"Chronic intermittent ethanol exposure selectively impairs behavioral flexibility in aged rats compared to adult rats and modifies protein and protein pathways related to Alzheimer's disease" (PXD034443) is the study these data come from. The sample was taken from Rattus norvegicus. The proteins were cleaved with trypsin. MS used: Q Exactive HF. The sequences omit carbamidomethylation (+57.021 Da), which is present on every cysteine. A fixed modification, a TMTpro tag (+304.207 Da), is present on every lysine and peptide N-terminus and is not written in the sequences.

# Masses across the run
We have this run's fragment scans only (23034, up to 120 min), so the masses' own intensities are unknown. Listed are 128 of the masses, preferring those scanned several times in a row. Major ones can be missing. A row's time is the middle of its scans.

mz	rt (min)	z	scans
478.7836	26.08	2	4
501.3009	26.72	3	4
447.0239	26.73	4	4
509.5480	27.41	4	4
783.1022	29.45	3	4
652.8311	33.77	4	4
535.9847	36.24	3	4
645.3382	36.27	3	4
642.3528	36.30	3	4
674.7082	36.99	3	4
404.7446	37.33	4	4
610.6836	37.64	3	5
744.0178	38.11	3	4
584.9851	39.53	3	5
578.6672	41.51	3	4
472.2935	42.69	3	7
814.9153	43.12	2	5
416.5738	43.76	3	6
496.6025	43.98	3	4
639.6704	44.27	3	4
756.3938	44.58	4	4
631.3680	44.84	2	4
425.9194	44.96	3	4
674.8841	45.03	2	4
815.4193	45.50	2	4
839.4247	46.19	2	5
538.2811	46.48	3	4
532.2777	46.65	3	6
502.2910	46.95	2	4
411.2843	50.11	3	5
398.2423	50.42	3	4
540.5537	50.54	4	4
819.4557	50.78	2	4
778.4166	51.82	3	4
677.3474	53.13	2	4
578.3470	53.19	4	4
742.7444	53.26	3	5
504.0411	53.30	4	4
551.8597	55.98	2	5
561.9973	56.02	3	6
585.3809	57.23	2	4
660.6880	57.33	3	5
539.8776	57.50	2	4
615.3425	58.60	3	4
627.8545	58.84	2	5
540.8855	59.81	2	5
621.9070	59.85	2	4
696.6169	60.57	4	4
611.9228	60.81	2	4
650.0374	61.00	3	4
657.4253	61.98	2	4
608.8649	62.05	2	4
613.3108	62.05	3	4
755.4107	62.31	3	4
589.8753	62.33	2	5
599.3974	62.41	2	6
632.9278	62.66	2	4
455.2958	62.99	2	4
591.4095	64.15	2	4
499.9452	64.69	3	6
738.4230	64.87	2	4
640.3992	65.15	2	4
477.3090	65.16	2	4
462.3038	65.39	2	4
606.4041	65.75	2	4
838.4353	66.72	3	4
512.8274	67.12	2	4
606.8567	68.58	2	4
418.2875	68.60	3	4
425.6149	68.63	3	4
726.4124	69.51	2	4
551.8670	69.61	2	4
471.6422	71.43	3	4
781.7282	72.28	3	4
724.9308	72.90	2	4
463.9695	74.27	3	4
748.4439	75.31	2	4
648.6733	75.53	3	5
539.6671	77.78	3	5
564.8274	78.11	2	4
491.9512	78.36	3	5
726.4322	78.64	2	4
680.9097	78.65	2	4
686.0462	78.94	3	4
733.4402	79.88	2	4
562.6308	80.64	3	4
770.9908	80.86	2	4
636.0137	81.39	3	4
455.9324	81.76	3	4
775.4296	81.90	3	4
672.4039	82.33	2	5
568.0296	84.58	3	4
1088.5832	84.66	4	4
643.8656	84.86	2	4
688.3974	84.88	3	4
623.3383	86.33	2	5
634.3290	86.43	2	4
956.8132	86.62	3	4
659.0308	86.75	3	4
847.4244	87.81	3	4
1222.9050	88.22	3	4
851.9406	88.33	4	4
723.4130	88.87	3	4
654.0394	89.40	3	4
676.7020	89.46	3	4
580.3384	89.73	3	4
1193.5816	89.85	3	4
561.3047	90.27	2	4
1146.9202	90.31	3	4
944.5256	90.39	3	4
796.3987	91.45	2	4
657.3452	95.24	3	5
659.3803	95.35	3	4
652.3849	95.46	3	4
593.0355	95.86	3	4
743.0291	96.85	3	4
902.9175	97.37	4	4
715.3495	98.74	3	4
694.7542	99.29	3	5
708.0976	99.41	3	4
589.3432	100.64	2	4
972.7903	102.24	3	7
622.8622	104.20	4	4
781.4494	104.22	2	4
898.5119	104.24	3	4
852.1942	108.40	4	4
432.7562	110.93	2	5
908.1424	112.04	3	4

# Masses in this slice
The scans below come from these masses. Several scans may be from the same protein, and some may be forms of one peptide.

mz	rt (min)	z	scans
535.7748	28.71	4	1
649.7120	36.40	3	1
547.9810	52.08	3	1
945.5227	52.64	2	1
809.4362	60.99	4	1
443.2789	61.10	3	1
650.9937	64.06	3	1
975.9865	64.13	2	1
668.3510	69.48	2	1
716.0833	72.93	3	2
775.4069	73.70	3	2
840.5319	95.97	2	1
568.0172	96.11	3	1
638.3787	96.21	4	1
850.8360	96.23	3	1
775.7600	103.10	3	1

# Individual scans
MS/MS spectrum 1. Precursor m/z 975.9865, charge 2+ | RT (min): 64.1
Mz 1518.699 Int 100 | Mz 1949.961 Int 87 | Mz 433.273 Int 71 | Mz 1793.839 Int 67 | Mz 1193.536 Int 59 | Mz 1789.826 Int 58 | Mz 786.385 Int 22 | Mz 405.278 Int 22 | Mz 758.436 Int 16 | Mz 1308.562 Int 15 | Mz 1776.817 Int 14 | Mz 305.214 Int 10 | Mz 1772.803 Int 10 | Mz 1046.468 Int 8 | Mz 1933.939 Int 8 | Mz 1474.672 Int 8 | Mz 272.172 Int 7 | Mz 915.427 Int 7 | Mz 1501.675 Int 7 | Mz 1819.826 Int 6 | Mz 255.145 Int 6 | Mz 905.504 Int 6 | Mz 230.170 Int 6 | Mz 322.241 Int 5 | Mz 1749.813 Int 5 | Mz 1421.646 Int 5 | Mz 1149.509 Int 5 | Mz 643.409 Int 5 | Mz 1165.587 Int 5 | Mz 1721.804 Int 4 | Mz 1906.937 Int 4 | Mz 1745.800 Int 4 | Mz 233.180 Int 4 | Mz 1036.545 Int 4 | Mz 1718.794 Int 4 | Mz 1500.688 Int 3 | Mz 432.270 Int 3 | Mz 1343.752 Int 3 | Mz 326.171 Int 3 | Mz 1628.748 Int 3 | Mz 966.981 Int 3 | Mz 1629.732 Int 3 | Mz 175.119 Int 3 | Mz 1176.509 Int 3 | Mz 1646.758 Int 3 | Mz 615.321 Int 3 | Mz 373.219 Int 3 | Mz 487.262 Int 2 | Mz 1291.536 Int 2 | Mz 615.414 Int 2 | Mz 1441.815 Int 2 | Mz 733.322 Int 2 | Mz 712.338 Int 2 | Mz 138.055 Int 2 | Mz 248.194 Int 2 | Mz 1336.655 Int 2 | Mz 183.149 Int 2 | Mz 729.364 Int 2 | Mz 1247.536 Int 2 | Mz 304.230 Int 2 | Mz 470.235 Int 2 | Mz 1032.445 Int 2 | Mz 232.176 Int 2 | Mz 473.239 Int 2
Call: QPLDFMEGNQNTPR
P(correct): 0.99
Source protein: Inactive phospholipase C-like protein 1 (Plcl1, Q62688)
Peak labels: 175.119 y1 | 272.172 y2 | 373.219 y3 | 487.262 y4 | 615.321 y5 | 729.364 y6 | 786.385 y7 | 915.427 y8 | 1046.468 y9 | 1193.536 y10 | 1308.562 y11 | 1421.646 y12 | 1518.699 y13 | 433.273 b1 | 643.409 b3 | 758.436 b4 | 905.504 b5 | 1036.545 b6 | 1165.587 b7 | 1336.655 b9 | 255.145 y2-NH3 | 470.235 y4-NH3 | 712.338 y6-NH3 | 1176.509 y10-NH3 | 1291.536 y11-NH3 | 1500.688 y13-H2O | 1501.675 y13-NH3 | 405.278 a1 | 615.414 a3 | 966.981 parent-H2O^2+ | 326.171 internal PLD | 473.239 internal PLDF | 733.322 internal PLDFME | 305.214 tag ion

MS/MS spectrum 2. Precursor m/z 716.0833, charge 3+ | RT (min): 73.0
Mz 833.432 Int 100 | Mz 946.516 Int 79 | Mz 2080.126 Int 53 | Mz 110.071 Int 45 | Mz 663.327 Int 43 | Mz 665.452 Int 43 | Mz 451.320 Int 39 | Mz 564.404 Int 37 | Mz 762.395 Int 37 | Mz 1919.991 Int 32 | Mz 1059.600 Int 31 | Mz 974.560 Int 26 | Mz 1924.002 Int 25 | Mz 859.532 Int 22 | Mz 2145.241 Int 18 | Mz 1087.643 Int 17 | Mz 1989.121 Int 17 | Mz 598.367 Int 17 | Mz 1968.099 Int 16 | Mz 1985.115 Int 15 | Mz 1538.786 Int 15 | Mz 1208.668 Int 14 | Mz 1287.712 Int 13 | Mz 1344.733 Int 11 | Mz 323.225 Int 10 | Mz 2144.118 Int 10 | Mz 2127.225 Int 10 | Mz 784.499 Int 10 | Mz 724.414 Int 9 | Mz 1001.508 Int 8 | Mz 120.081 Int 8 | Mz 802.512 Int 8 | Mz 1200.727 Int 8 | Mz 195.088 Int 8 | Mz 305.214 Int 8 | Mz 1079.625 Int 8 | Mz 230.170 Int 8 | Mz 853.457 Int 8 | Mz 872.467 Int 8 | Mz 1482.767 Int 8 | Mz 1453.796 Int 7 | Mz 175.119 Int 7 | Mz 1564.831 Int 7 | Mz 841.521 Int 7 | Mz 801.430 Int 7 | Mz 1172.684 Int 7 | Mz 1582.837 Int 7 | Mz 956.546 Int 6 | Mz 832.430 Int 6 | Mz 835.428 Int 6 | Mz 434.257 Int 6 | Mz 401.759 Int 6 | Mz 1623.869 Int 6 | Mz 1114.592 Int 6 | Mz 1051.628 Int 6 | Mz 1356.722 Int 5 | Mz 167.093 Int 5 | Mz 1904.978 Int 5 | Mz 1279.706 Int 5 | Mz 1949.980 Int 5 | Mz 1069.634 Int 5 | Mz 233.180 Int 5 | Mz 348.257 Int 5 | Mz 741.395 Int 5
Call: ENDVALIIDGHTLK
P(correct): 0.99
Source protein: Phospholipid-transporting ATPase (Atp8a2, A0A8I5ZQP3)
Peak labels: 451.320 y1 | 564.404 y2 | 665.452 y3 | 802.512 y4 | 401.759 y4^2+ | 859.532 y5 | 974.560 y6 | 1087.643 y7 | 1200.727 y8 | 434.257 b1 | 663.327 b3 | 762.395 b4 | 833.432 b5 | 946.516 b6 | 1059.600 b7 | 1172.684 b8 | 1287.712 b9 | 1344.733 b10 | 741.395 b11^2+ | 1582.837 b12 | 784.499 y4-H2O | 841.521 y5-H2O | 956.546 y6-H2O | 1069.634 y7-H2O | 1564.831 b12-H2O | 167.093 internal GH-CO | 195.088 internal GH | 110.071 imm. H | 305.214 tag ion

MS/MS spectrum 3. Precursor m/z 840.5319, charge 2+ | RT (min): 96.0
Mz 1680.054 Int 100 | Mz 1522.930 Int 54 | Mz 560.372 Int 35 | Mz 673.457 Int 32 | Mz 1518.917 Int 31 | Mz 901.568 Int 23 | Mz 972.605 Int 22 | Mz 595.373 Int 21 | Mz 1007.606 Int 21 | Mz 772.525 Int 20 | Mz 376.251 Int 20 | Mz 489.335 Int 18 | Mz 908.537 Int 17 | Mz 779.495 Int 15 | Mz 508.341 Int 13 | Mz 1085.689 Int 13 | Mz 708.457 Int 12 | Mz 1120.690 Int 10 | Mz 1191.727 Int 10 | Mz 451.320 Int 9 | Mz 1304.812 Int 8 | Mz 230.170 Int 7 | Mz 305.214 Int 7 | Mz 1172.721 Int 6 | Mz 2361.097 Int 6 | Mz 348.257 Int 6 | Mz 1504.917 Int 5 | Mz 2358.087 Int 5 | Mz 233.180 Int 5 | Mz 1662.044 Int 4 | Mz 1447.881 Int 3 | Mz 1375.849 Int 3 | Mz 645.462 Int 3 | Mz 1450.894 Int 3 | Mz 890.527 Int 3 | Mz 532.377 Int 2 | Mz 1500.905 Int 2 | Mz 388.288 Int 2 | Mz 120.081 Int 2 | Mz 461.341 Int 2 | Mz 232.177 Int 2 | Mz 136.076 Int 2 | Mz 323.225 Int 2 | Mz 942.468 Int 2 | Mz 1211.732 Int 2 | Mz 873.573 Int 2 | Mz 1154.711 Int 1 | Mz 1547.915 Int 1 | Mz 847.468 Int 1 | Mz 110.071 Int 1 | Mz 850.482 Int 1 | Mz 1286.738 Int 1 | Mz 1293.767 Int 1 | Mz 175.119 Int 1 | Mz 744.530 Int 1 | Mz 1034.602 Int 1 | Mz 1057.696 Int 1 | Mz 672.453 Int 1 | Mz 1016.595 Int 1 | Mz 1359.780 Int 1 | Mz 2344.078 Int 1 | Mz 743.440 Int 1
Call: ALALVLQESK
P(correct): 0.40
Alternative assignments: LAALVLQESK (0.35); something unlisted (0.25)
The peaks leave doubt about the order of one residue pair.
Peak labels (top candidate): 451.320 y1 | 908.537 y5 | 1007.606 y6 | 1120.690 y7 | 1191.727 y8 | 1304.812 y9 | 376.251 b1 | 489.335 b2 | 560.372 b3 | 673.457 b4 | 772.525 b5 | 890.527 y5-H2O | 1211.732 b9-H2O | 348.257 a1 | 461.341 a2 | 532.377 a3 | 645.462 a4 | 744.530 a5 | 1680.054 parent | 305.214 tag ion

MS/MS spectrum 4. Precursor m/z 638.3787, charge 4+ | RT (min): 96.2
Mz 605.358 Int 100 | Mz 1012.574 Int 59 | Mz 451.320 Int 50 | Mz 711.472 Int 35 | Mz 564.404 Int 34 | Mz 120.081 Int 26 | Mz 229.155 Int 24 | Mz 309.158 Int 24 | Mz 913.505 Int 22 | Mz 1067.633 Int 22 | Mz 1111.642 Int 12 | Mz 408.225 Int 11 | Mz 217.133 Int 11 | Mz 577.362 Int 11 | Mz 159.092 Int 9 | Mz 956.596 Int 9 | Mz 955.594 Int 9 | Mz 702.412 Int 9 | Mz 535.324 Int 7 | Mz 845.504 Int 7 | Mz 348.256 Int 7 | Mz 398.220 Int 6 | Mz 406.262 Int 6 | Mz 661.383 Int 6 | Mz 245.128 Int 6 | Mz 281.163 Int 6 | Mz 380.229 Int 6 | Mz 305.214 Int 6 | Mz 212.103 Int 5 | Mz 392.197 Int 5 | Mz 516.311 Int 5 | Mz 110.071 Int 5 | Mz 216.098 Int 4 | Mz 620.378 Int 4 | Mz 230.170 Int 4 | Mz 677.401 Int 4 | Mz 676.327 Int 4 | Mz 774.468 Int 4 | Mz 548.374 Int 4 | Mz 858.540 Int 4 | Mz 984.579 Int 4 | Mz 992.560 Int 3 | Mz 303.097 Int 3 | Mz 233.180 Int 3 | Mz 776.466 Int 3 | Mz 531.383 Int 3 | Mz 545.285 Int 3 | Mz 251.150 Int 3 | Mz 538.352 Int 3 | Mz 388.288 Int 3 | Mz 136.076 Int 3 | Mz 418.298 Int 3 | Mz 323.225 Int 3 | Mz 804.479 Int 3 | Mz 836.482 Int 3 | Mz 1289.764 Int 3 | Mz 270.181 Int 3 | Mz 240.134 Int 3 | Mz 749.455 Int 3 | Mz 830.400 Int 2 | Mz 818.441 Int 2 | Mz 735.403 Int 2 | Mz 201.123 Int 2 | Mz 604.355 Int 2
Call: TQAPPNVVLGVTNPFFIK
P(correct): 0.99
Source protein: DENN domain containing 6B (Dennd6b, D3ZAE3)
Peak labels: 451.320 y1 | 564.404 y2 | 711.472 y3 | 858.540 y4 | 955.594 y5 | 535.324 y6^2+ | 406.262 b1 | 605.358 b3 | 702.412 b4 | 913.505 b6 | 1012.574 b7 | 1111.642 b8 | 516.311 b2-H2O | 577.362 a3 | 984.579 a7 | 201.123 internal VT | 212.103 internal PN | 216.098 internal TN | 217.133 internal PF-CO | 245.128 internal PF | 270.181 internal VLG | 309.158 internal PPN | 392.197 internal PFF | 408.225 internal FFI | 620.378 internal PPNVVL | 120.081 imm. F | 305.214 tag ion | 956.596 y5 isotope

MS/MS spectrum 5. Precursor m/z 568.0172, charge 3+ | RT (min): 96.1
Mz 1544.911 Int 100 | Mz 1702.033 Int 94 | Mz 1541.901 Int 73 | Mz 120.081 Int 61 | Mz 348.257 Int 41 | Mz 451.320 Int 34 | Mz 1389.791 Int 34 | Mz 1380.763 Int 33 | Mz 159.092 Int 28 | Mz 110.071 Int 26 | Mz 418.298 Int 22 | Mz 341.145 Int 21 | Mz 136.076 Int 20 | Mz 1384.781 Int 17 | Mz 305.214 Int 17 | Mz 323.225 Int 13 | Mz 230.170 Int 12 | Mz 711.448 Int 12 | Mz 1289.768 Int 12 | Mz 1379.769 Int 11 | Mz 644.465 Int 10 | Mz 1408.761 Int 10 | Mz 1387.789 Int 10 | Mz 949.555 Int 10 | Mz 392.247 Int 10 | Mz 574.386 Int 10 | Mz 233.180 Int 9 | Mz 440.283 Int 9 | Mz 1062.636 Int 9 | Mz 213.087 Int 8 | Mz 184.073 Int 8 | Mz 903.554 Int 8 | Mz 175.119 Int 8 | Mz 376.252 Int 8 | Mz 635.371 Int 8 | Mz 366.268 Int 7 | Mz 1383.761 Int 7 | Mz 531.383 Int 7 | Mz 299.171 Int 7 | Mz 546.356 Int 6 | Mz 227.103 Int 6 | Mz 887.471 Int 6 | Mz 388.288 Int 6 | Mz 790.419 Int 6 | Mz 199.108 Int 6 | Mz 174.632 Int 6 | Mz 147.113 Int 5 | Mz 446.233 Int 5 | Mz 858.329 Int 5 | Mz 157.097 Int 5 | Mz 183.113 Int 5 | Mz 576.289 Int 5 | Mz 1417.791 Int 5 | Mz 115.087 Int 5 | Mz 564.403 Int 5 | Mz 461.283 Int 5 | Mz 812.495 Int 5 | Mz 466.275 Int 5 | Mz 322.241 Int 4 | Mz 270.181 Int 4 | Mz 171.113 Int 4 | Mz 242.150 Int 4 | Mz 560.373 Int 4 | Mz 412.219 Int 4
Call: unknown

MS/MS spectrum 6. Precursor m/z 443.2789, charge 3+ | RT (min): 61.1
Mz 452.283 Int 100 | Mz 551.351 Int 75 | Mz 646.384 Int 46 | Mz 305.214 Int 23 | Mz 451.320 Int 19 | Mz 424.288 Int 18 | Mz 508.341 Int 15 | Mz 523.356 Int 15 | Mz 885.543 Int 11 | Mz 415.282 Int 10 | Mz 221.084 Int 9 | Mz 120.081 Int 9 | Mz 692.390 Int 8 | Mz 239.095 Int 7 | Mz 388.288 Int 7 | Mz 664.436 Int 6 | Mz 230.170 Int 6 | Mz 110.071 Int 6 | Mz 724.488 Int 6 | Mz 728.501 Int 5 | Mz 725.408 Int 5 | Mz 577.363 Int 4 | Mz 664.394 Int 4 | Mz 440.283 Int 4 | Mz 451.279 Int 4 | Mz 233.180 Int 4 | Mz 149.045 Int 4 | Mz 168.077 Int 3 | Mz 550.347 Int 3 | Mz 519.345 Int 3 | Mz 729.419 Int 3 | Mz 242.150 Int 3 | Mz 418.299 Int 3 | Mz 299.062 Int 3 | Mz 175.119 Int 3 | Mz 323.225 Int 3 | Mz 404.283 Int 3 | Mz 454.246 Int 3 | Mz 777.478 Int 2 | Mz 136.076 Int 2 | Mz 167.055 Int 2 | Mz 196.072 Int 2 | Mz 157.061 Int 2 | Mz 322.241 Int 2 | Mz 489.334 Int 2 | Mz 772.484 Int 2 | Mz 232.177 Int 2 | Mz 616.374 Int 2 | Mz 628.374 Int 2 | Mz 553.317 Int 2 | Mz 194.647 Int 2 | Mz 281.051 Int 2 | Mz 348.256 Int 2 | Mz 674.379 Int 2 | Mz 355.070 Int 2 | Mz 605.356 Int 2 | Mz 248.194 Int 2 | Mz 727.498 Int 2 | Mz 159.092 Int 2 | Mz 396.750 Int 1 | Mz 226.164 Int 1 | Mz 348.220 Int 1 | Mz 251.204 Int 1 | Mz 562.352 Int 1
Call: FVLSS(-h2o)GK
P(correct): 0.75
Alternative assignments: FVLS(-h2o)SGK (0.10)
The doubt is over which residue is modified.
Source protein: Calreticulin (Calr, P18418)
Peak labels (top candidate): 451.320 y1 | 226.164 y1^2+ | 508.341 y2 | 577.363 y3 | 664.394 y4 | 777.478 y5 | 452.283 b1 | 551.351 b2 | 664.436 b3 | 646.384 y4-H2O | 424.288 a1 | 523.356 a2 | 157.061 internal SS(-h2o) | 120.081 imm. F | 305.214 tag ion

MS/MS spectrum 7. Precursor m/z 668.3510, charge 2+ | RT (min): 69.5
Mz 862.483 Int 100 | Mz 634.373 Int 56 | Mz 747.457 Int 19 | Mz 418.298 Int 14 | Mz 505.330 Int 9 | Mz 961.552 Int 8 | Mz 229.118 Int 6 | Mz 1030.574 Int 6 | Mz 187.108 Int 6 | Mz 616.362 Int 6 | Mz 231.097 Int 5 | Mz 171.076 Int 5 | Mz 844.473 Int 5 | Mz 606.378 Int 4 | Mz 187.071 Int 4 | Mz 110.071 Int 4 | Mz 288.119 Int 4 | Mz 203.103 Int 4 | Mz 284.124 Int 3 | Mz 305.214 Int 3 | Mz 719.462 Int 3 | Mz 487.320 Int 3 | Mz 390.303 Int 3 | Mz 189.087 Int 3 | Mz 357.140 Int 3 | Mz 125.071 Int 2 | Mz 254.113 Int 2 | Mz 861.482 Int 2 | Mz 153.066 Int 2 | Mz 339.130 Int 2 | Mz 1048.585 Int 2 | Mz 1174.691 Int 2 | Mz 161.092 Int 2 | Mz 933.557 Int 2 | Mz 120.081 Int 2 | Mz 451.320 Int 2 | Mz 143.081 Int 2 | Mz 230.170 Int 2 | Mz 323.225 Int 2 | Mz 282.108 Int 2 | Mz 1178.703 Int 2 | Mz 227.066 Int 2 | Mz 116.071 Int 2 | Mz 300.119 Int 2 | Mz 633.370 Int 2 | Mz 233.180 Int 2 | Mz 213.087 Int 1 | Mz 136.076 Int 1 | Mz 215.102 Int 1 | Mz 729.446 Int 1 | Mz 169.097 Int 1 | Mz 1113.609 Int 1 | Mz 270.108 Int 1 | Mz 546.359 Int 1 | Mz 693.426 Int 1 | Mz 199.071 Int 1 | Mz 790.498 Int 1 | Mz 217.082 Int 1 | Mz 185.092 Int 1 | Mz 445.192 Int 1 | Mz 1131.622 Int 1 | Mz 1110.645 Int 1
Call: SIELDVSDGP
P(correct): 0.90
Source protein: Inactive phospholipase C-like protein 1 (Plcl1, Q62688)
Peak labels: 116.071 y1 | 288.119 y3 | 505.330 b2 | 634.373 b3 | 747.457 b4 | 862.483 b5 | 961.552 b6 | 1048.585 b7 | 270.108 y3-H2O | 357.140 y4-H2O | 487.320 b2-H2O | 616.362 b3-H2O | 729.446 b4-H2O | 844.473 b5-H2O | 1030.574 b7-H2O | 606.378 a3 | 719.462 a4 | 933.557 a6 | 169.097 internal VS-H2O | 187.108 internal VS | 215.102 internal DV | 229.118 internal LD | 305.214 tag ion

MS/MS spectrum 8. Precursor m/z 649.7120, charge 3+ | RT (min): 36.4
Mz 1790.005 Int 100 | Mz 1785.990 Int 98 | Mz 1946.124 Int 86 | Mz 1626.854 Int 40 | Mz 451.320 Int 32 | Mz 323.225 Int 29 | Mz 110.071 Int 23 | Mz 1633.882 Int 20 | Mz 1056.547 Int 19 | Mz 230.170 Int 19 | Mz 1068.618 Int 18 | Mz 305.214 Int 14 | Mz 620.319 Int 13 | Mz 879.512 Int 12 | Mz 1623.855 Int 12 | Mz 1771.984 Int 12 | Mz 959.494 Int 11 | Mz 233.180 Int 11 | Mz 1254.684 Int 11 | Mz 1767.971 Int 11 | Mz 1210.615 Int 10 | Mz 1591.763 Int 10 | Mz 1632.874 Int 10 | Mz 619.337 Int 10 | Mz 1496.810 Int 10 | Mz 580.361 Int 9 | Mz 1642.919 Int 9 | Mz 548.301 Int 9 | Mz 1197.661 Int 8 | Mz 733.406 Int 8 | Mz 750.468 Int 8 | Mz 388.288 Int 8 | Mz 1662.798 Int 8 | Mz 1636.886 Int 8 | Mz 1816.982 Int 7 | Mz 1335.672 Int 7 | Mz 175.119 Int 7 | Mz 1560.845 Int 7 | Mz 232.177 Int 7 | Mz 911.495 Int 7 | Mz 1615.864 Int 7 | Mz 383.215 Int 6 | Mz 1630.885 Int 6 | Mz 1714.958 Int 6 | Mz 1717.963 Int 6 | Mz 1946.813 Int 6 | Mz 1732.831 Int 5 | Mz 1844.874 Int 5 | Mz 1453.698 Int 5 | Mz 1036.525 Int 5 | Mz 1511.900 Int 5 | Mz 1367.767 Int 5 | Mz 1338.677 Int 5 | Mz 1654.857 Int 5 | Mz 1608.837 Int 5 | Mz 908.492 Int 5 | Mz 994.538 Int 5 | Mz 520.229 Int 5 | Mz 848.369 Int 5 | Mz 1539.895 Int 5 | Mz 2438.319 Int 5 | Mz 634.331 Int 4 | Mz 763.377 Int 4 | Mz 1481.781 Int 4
Call: KSEDEGIEK
P(correct): 0.50
Alternative assignments: KSEDEGLEK (0.50)
Leucine and isoleucine cannot be told apart here.
Source protein: Ubiquitin conjugating enzyme E2 Q2 (Ube2q2, D4A1G2)
Peak labels (top candidate): 451.320 y1 | 580.361 y2 | 750.468 y4 | 879.512 y5 | 994.538 y6 | 1210.615 y8 | 1068.618 b4 | 1197.661 b5 | 1254.684 b6 | 1367.767 b7 | 1496.810 b8 | 619.337 b6-NH3^2+ | 305.214 tag ion

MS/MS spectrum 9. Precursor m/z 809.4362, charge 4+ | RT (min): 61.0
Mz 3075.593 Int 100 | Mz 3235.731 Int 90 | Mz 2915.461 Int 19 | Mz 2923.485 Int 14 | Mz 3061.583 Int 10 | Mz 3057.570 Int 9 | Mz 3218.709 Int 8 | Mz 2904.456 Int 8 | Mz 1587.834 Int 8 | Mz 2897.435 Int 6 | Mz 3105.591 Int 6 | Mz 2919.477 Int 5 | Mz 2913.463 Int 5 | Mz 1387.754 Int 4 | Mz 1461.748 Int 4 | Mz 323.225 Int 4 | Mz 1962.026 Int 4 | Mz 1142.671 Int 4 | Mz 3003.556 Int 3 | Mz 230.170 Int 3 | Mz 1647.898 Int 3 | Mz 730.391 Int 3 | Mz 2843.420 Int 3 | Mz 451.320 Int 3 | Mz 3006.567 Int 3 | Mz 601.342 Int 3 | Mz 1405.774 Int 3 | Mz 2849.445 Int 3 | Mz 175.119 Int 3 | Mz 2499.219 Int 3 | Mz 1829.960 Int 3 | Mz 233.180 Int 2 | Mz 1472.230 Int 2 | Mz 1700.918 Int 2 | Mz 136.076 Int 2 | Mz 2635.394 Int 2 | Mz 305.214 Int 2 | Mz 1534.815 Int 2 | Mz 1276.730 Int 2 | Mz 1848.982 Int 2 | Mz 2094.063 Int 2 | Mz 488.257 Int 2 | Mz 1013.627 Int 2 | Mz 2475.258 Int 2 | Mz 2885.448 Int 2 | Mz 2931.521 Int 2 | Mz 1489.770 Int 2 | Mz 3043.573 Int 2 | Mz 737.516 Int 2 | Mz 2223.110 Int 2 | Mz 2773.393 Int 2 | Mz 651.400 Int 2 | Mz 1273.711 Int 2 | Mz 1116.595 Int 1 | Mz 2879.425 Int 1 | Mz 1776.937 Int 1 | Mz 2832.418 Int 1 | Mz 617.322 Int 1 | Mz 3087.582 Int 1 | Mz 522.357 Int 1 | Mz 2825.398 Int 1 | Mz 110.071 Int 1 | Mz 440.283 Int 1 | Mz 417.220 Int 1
Call: KFEEMNAELEENKELAQNR
P(correct): 0.90
Source protein: E3 ubiquitin protein ligase (Rnf20, D3ZYQ9)
Peak labels: 175.119 y1 | 417.220 y3 | 488.257 y4 | 601.342 y5 | 730.391 y6 | 1276.730 y8 | 1405.774 y9 | 1534.815 y10 | 1647.898 y11 | 1776.937 y12 | 1962.026 y14 | 737.516 b1 | 1013.627 b3 | 1142.671 b4 | 1273.711 b5 | 1387.754 b6 | 1587.834 b8 | 1700.918 b9 | 1829.960 b10 | 3043.573 b18-NH3 | 305.214 tag ion

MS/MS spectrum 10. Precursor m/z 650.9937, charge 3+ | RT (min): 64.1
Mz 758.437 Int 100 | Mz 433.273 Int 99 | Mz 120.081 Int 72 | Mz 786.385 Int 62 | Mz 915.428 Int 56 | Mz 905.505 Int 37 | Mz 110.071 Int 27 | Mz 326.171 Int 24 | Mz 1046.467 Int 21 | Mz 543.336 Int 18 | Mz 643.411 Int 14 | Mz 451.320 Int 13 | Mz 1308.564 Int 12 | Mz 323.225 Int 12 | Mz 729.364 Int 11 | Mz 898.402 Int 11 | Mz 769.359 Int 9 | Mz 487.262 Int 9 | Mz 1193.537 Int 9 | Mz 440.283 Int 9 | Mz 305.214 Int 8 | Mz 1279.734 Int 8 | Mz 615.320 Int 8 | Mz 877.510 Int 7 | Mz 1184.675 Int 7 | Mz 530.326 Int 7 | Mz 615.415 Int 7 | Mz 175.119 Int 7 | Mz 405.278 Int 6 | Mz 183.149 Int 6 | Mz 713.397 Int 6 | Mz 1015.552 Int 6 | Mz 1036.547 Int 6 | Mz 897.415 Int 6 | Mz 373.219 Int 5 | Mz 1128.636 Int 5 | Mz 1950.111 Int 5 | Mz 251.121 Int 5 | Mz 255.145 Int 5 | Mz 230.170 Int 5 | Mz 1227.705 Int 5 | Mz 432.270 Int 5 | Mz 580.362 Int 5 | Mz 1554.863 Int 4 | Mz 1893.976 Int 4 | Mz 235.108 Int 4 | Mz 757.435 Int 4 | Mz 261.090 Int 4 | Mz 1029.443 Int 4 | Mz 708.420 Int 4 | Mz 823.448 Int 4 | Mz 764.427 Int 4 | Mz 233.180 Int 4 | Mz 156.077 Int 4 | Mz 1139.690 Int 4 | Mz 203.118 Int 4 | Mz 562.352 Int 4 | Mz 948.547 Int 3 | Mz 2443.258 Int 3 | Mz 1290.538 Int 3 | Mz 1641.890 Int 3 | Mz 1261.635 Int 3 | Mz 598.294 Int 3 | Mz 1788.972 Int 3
The same neutral mass as scan 1, in a different charge state and at about the same time. Shared peaks include that scan's y4, y5, y6, y7, y8, y9, y10 and y11.
Call: QPLDFMEGNQNTPR
P(correct): 0.99
Source protein: Inactive phospholipase C-like protein 1 (Plcl1, Q62688)
Peak labels: 175.119 y1 | 373.219 y3 | 487.262 y4 | 615.320 y5 | 729.364 y6 | 786.385 y7 | 915.428 y8 | 1046.467 y9 | 1193.537 y10 | 1308.564 y11 | 433.273 b1 | 530.326 b2 | 643.411 b3 | 758.437 b4 | 905.505 b5 | 1036.547 b6 | 255.145 y2-NH3 | 598.294 y5-NH3 | 769.359 y7-NH3 | 897.415 y8-H2O | 898.402 y8-NH3 | 1029.443 y9-NH3 | 405.278 a1 | 615.415 a3 | 877.510 a5 | 261.090 internal ME | 326.171 internal PLD | 120.081 imm. F | 305.214 tag ion

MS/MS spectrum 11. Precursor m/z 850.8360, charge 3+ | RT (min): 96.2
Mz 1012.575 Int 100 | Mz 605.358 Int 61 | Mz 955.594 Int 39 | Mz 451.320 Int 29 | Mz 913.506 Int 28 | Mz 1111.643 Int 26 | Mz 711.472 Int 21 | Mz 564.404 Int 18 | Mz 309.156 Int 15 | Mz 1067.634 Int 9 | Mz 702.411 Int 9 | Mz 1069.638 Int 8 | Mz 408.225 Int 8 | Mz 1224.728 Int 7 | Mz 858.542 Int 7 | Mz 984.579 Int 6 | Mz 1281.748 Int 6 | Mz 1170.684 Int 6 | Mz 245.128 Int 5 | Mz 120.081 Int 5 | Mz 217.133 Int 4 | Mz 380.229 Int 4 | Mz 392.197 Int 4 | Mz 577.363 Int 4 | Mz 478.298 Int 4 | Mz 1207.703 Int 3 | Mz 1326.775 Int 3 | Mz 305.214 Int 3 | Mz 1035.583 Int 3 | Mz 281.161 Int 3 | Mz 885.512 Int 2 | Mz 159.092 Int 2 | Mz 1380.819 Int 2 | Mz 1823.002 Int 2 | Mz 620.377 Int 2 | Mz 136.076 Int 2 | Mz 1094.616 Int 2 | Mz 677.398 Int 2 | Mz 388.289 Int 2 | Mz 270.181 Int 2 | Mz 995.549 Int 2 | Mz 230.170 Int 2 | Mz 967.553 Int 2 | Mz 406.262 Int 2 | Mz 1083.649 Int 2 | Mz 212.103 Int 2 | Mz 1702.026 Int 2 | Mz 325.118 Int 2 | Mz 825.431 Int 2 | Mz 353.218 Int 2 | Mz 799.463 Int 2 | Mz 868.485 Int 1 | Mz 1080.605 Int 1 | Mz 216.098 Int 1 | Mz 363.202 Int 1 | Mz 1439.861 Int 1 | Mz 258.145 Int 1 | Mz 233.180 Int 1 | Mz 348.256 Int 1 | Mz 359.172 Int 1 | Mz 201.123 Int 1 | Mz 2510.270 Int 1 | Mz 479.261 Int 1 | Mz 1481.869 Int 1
Same neutral mass as scan 4, at another charge and at about the same time. Shared peaks include scan 4's b6, b7, b8, y1, y2, y3, y4 and y5.
Call: TQAPPNVVLGVTNPFFIK
P(correct): 0.99
Source protein: DENN domain containing 6B (Dennd6b, D3ZAE3)
Peak labels: 451.320 y1 | 564.404 y2 | 711.472 y3 | 858.542 y4 | 955.594 y5 | 478.298 y5^2+ | 1069.638 y6 | 1170.684 y7 | 1326.775 y9 | 1439.861 y10 | 406.262 b1 | 605.358 b3 | 702.411 b4 | 799.463 b5 | 913.506 b6 | 1012.575 b7 | 1111.643 b8 | 1224.728 b9 | 1281.748 b10 | 1380.819 b11 | 1481.869 b12 | 995.549 b7-NH3 | 1094.616 b8-NH3 | 1207.703 b9-NH3 | 1823.002 b15-NH3 | 577.363 a3 | 885.512 a6 | 984.579 a7 | 1083.649 a8 | 201.123 internal VT | 212.103 internal PN | 216.098 internal TN | 217.133 internal PF-CO | 245.128 internal PF | 258.145 internal GVT | 270.181 internal VLG | 309.156 internal PPN | 359.172 internal NPF | 392.197 internal PFF | 408.225 internal PPNV | 620.377 internal PPNVVL | 120.081 imm. F | 305.214 tag ion

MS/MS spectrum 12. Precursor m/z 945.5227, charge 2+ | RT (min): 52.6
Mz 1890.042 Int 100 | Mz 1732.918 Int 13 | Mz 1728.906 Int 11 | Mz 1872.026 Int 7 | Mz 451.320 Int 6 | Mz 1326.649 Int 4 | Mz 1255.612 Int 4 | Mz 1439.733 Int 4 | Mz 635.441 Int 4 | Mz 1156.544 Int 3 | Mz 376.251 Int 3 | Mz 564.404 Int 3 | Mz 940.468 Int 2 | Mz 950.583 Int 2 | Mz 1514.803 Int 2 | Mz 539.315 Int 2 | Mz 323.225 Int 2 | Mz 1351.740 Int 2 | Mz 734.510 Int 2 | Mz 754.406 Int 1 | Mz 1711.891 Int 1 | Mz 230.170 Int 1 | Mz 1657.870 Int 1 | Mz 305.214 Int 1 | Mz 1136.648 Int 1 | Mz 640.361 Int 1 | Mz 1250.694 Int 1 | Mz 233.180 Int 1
Call: AYTNGESEVAIK
P(correct): 0.99
Source protein: Sodium/potassium/calcium exchanger 3 (Slc24a3, Q9EPQ0)
Peak labels: 451.320 y1 | 564.404 y2 | 635.441 y3 | 734.510 y4 | 950.583 y6 | 1136.648 y8 | 1250.694 y9 | 1351.740 y10 | 1514.803 y11 | 376.251 b1 | 539.315 b2 | 640.361 b3 | 754.406 b4 | 940.468 b6 | 1156.544 b8 | 1255.612 b9 | 1326.649 b10 | 1439.733 b11 | 1890.042 parent | 305.214 tag ion

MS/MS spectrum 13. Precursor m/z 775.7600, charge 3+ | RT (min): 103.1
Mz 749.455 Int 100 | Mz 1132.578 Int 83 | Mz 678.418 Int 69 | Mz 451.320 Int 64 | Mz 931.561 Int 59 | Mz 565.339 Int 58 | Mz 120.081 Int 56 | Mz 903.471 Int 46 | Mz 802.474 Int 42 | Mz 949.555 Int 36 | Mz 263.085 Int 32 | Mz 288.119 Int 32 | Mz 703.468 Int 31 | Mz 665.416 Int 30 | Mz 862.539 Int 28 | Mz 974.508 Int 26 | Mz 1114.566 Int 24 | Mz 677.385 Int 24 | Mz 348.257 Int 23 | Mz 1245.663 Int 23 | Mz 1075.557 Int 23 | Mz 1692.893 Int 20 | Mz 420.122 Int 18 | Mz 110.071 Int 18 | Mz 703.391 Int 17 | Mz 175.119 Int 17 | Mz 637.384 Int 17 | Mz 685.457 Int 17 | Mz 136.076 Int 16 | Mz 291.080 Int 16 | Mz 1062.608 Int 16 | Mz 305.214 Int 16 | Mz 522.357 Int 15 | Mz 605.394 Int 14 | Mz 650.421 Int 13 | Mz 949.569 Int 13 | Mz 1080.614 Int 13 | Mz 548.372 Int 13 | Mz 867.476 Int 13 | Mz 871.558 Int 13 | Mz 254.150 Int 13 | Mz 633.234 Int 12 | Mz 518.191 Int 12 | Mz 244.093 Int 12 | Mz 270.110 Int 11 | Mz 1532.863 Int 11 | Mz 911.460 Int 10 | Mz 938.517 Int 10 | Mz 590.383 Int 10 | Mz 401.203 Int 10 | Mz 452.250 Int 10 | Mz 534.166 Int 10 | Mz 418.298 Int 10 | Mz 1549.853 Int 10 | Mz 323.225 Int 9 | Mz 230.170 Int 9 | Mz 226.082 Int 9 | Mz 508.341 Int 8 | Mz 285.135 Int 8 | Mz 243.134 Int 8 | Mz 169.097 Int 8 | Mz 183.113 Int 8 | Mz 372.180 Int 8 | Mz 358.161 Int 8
Call: M(ox)LLAISMIGTAEAMNLGIR
P(correct): 0.99
Source protein: 3-hydroxyisobutyrate dehydrogenase, mitochondrial (Hibadh, P29266)
Peak labels: 175.119 y1 | 703.391 y6 | 903.471 y8 | 974.508 y9 | 1075.557 y10 | 1132.578 y11 | 1245.663 y12 | 452.250 b1 | 565.339 b2 | 678.418 b3 | 749.455 b4 | 862.539 b5 | 949.569 b6 | 1080.614 b7 | 1114.566 y11-H2O | 685.457 b4-CH4SO | 931.561 b6-H2O | 1062.608 b7-H2O | 650.421 a3 | 305.214 tag ion

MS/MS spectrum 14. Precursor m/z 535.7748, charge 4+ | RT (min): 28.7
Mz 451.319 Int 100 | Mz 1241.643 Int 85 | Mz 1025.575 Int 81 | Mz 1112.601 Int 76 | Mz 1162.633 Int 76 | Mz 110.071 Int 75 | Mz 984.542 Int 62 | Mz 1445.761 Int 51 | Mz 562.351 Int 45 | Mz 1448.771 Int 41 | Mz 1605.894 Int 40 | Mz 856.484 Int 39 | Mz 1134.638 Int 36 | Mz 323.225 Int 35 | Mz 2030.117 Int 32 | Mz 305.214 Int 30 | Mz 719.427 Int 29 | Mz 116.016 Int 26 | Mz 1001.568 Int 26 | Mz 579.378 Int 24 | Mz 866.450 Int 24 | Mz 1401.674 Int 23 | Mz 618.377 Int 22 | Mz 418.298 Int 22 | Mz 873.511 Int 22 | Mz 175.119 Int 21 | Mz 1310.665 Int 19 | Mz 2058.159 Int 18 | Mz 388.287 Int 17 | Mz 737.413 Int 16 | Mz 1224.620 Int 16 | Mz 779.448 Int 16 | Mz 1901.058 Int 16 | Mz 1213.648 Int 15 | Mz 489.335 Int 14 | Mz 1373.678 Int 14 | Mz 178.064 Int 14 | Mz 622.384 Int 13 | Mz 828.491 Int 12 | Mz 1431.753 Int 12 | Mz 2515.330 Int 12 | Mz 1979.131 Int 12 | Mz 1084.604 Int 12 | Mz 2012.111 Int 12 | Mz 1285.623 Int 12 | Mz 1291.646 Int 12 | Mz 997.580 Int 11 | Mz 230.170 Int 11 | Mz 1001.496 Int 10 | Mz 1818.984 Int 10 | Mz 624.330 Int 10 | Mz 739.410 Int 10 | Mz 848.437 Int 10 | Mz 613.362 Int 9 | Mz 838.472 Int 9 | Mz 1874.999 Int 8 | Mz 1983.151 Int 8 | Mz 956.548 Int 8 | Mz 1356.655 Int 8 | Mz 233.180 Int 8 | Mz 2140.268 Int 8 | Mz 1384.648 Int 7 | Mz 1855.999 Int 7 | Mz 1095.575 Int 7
Call: LAETHQQECCQK
P(correct): 0.99
Source protein: Sorting nexin-5 (Snx5, B1H267)
Peak labels: 451.319 y1 | 579.378 y2 | 739.410 y3 | 418.298 b1 | 489.335 b2 | 618.377 b3 | 719.427 b4 | 856.484 b5 | 984.542 b6 | 1112.601 b7 | 1241.643 b8 | 1401.674 b9 | 562.351 y2-NH3 | 838.472 b5-H2O | 1095.575 b7-NH3 | 1224.620 b8-NH3 | 1384.648 b9-NH3 | 828.491 a5 | 956.548 a6 | 1084.604 a7 | 1213.648 a8 | 1373.678 a9 | 110.071 imm. H | 305.214 tag ion

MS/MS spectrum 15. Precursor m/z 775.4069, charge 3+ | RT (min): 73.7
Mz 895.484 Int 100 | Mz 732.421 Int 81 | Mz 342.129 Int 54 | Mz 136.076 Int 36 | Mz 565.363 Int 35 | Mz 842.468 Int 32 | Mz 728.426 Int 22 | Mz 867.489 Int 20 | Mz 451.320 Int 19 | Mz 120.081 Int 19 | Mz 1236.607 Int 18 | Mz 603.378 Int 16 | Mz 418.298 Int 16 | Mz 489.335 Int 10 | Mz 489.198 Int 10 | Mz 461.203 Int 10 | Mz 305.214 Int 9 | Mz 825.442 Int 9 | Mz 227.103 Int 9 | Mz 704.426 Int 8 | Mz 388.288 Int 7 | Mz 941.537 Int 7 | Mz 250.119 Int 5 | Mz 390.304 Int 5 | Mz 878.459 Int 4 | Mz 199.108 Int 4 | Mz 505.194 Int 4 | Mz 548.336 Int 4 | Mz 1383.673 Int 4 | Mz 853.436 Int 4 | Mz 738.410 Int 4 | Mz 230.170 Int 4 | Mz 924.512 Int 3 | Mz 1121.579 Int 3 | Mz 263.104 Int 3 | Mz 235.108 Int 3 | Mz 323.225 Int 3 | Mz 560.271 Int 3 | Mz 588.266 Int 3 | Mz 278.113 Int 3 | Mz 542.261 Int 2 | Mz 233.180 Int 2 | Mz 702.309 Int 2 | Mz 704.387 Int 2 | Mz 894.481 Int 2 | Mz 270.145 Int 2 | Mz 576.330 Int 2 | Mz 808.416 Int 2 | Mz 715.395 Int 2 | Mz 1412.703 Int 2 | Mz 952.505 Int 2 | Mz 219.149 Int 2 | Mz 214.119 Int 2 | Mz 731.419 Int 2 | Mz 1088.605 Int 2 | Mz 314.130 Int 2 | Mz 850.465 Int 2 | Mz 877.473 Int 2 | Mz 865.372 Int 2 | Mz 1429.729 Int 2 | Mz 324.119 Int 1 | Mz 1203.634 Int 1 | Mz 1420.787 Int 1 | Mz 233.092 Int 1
Call: IANEYPEDFVNYNK
P(correct): 0.99
Source protein: Inactive phospholipase C-like protein 1 (Plcl1, Q62688)
Peak labels: 451.320 y1 | 565.363 y2 | 728.426 y3 | 842.468 y4 | 941.537 y5 | 1088.605 y6 | 1203.634 y7 | 1429.729 y9 | 418.298 b1 | 489.335 b2 | 603.378 b3 | 732.421 b4 | 895.484 b5 | 1121.579 b7 | 1236.607 b8 | 1383.673 b9 | 548.336 y2-NH3 | 825.442 y4-NH3 | 924.512 y5-NH3 | 1412.703 y9-NH3 | 715.395 b4-NH3 | 877.473 b5-H2O | 878.459 b5-NH3 | 390.304 a1 | 704.426 a4 | 867.489 a5 | 199.108 internal PE-CO | 214.119 internal VN | 227.103 internal PE | 235.108 internal DF-CO | 250.119 internal NY-CO | 263.104 internal DF | 278.113 internal NY | 324.119 internal PED-H2O | 342.129 internal PED | 489.198 internal PEDF | 505.194 internal YPED | 588.266 internal PEDFV | 702.309 internal PEDFVN | 120.081 imm. F | 136.076 imm. Y | 305.214 tag ion

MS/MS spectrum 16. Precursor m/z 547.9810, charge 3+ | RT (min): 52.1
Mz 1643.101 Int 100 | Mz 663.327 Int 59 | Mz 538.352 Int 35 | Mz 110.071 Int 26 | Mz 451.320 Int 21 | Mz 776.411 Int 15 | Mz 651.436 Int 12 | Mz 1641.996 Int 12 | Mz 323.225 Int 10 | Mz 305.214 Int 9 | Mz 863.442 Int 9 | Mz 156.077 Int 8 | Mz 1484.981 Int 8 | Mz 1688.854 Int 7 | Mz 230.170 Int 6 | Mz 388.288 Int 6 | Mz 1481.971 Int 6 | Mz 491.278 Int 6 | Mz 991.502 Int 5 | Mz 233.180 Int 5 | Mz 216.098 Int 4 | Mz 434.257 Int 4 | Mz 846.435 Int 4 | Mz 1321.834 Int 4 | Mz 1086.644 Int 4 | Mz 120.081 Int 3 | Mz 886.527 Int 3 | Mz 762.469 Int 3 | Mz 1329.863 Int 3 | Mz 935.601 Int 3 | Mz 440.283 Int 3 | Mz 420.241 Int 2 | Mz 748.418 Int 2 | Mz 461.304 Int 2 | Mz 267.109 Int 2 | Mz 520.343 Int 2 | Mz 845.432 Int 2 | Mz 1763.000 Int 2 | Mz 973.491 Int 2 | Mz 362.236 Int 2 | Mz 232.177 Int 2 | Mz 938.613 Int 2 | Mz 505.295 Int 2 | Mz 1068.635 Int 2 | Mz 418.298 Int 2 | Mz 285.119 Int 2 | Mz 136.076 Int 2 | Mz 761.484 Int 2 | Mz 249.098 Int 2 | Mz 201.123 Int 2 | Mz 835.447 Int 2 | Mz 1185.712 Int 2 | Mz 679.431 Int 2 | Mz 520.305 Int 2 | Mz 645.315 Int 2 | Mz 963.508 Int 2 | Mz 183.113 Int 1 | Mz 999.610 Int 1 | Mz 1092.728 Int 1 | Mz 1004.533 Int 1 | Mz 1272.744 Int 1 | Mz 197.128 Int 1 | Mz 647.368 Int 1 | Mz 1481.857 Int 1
Call: GEGDLSQLSK
P(correct): 0.99
Source protein: Spliceosome-associated protein CWC15 homolog (Cwc15, Q5BJP2)
Peak labels: 451.320 y1 | 538.352 y2 | 651.436 y3 | 362.236 b1 | 491.278 b2 | 663.327 b4 | 776.411 b5 | 863.442 b6 | 991.502 b7 | 520.343 y2-H2O | 761.484 y4-H2O | 762.469 y4-NH3 | 645.315 b4-H2O | 845.432 b6-H2O | 973.491 b7-H2O | 520.305 a3 | 748.418 a5 | 835.447 a6 | 963.508 a7 | 305.214 tag ion

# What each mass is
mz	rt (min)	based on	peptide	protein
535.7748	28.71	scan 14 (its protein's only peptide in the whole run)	LAETHQQECCQK	Snx5 (rests on one peptide)
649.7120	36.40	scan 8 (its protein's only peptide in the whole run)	KSEDEGIEK (I or L uncertain)	Ube2q2 (rests on one peptide)
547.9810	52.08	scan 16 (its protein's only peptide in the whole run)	GEGDLSQLSK	Cwc15 (rests on one peptide)
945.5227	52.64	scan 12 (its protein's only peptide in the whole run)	AYTNGESEVAIK	Slc24a3 (rests on one peptide)
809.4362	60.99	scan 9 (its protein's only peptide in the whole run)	KFEEMNAELEENKELAQNR	Rnf20 (rests on one peptide)
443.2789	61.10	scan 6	FVLSS(-h2o)GK (site uncertain)	Calr
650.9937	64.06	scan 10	QPLDFMEGNQNTPR	Plcl1
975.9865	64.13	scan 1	QPLDFMEGNQNTPR	Plcl1
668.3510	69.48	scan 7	SIELDVSDGP	Plcl1
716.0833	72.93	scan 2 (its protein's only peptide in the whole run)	ENDVALIIDGHTLK	Atp8a2 (rests on one peptide)
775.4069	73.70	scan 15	IANEYPEDFVNYNK	Plcl1
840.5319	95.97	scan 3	ALALVLQESK (only a guess)	-
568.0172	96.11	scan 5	no label	-
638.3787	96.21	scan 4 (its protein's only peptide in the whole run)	TQAPPNVVLGVTNPFFIK	Dennd6b (rests on one peptide)
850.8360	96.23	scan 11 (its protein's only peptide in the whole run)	TQAPPNVVLGVTNPFFIK	Dennd6b (rests on one peptide)
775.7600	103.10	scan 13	M(ox)LLAISMIGTAEAMNLGIR	Hibadh

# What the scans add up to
- Scans 1, 7, 10 and 15: 3 peptides of Inactive phospholipase C-like protein 1 (Plcl1, Q62688). These scans cover residues 228-241, 442-451 and 624-637 of its 1096 residues.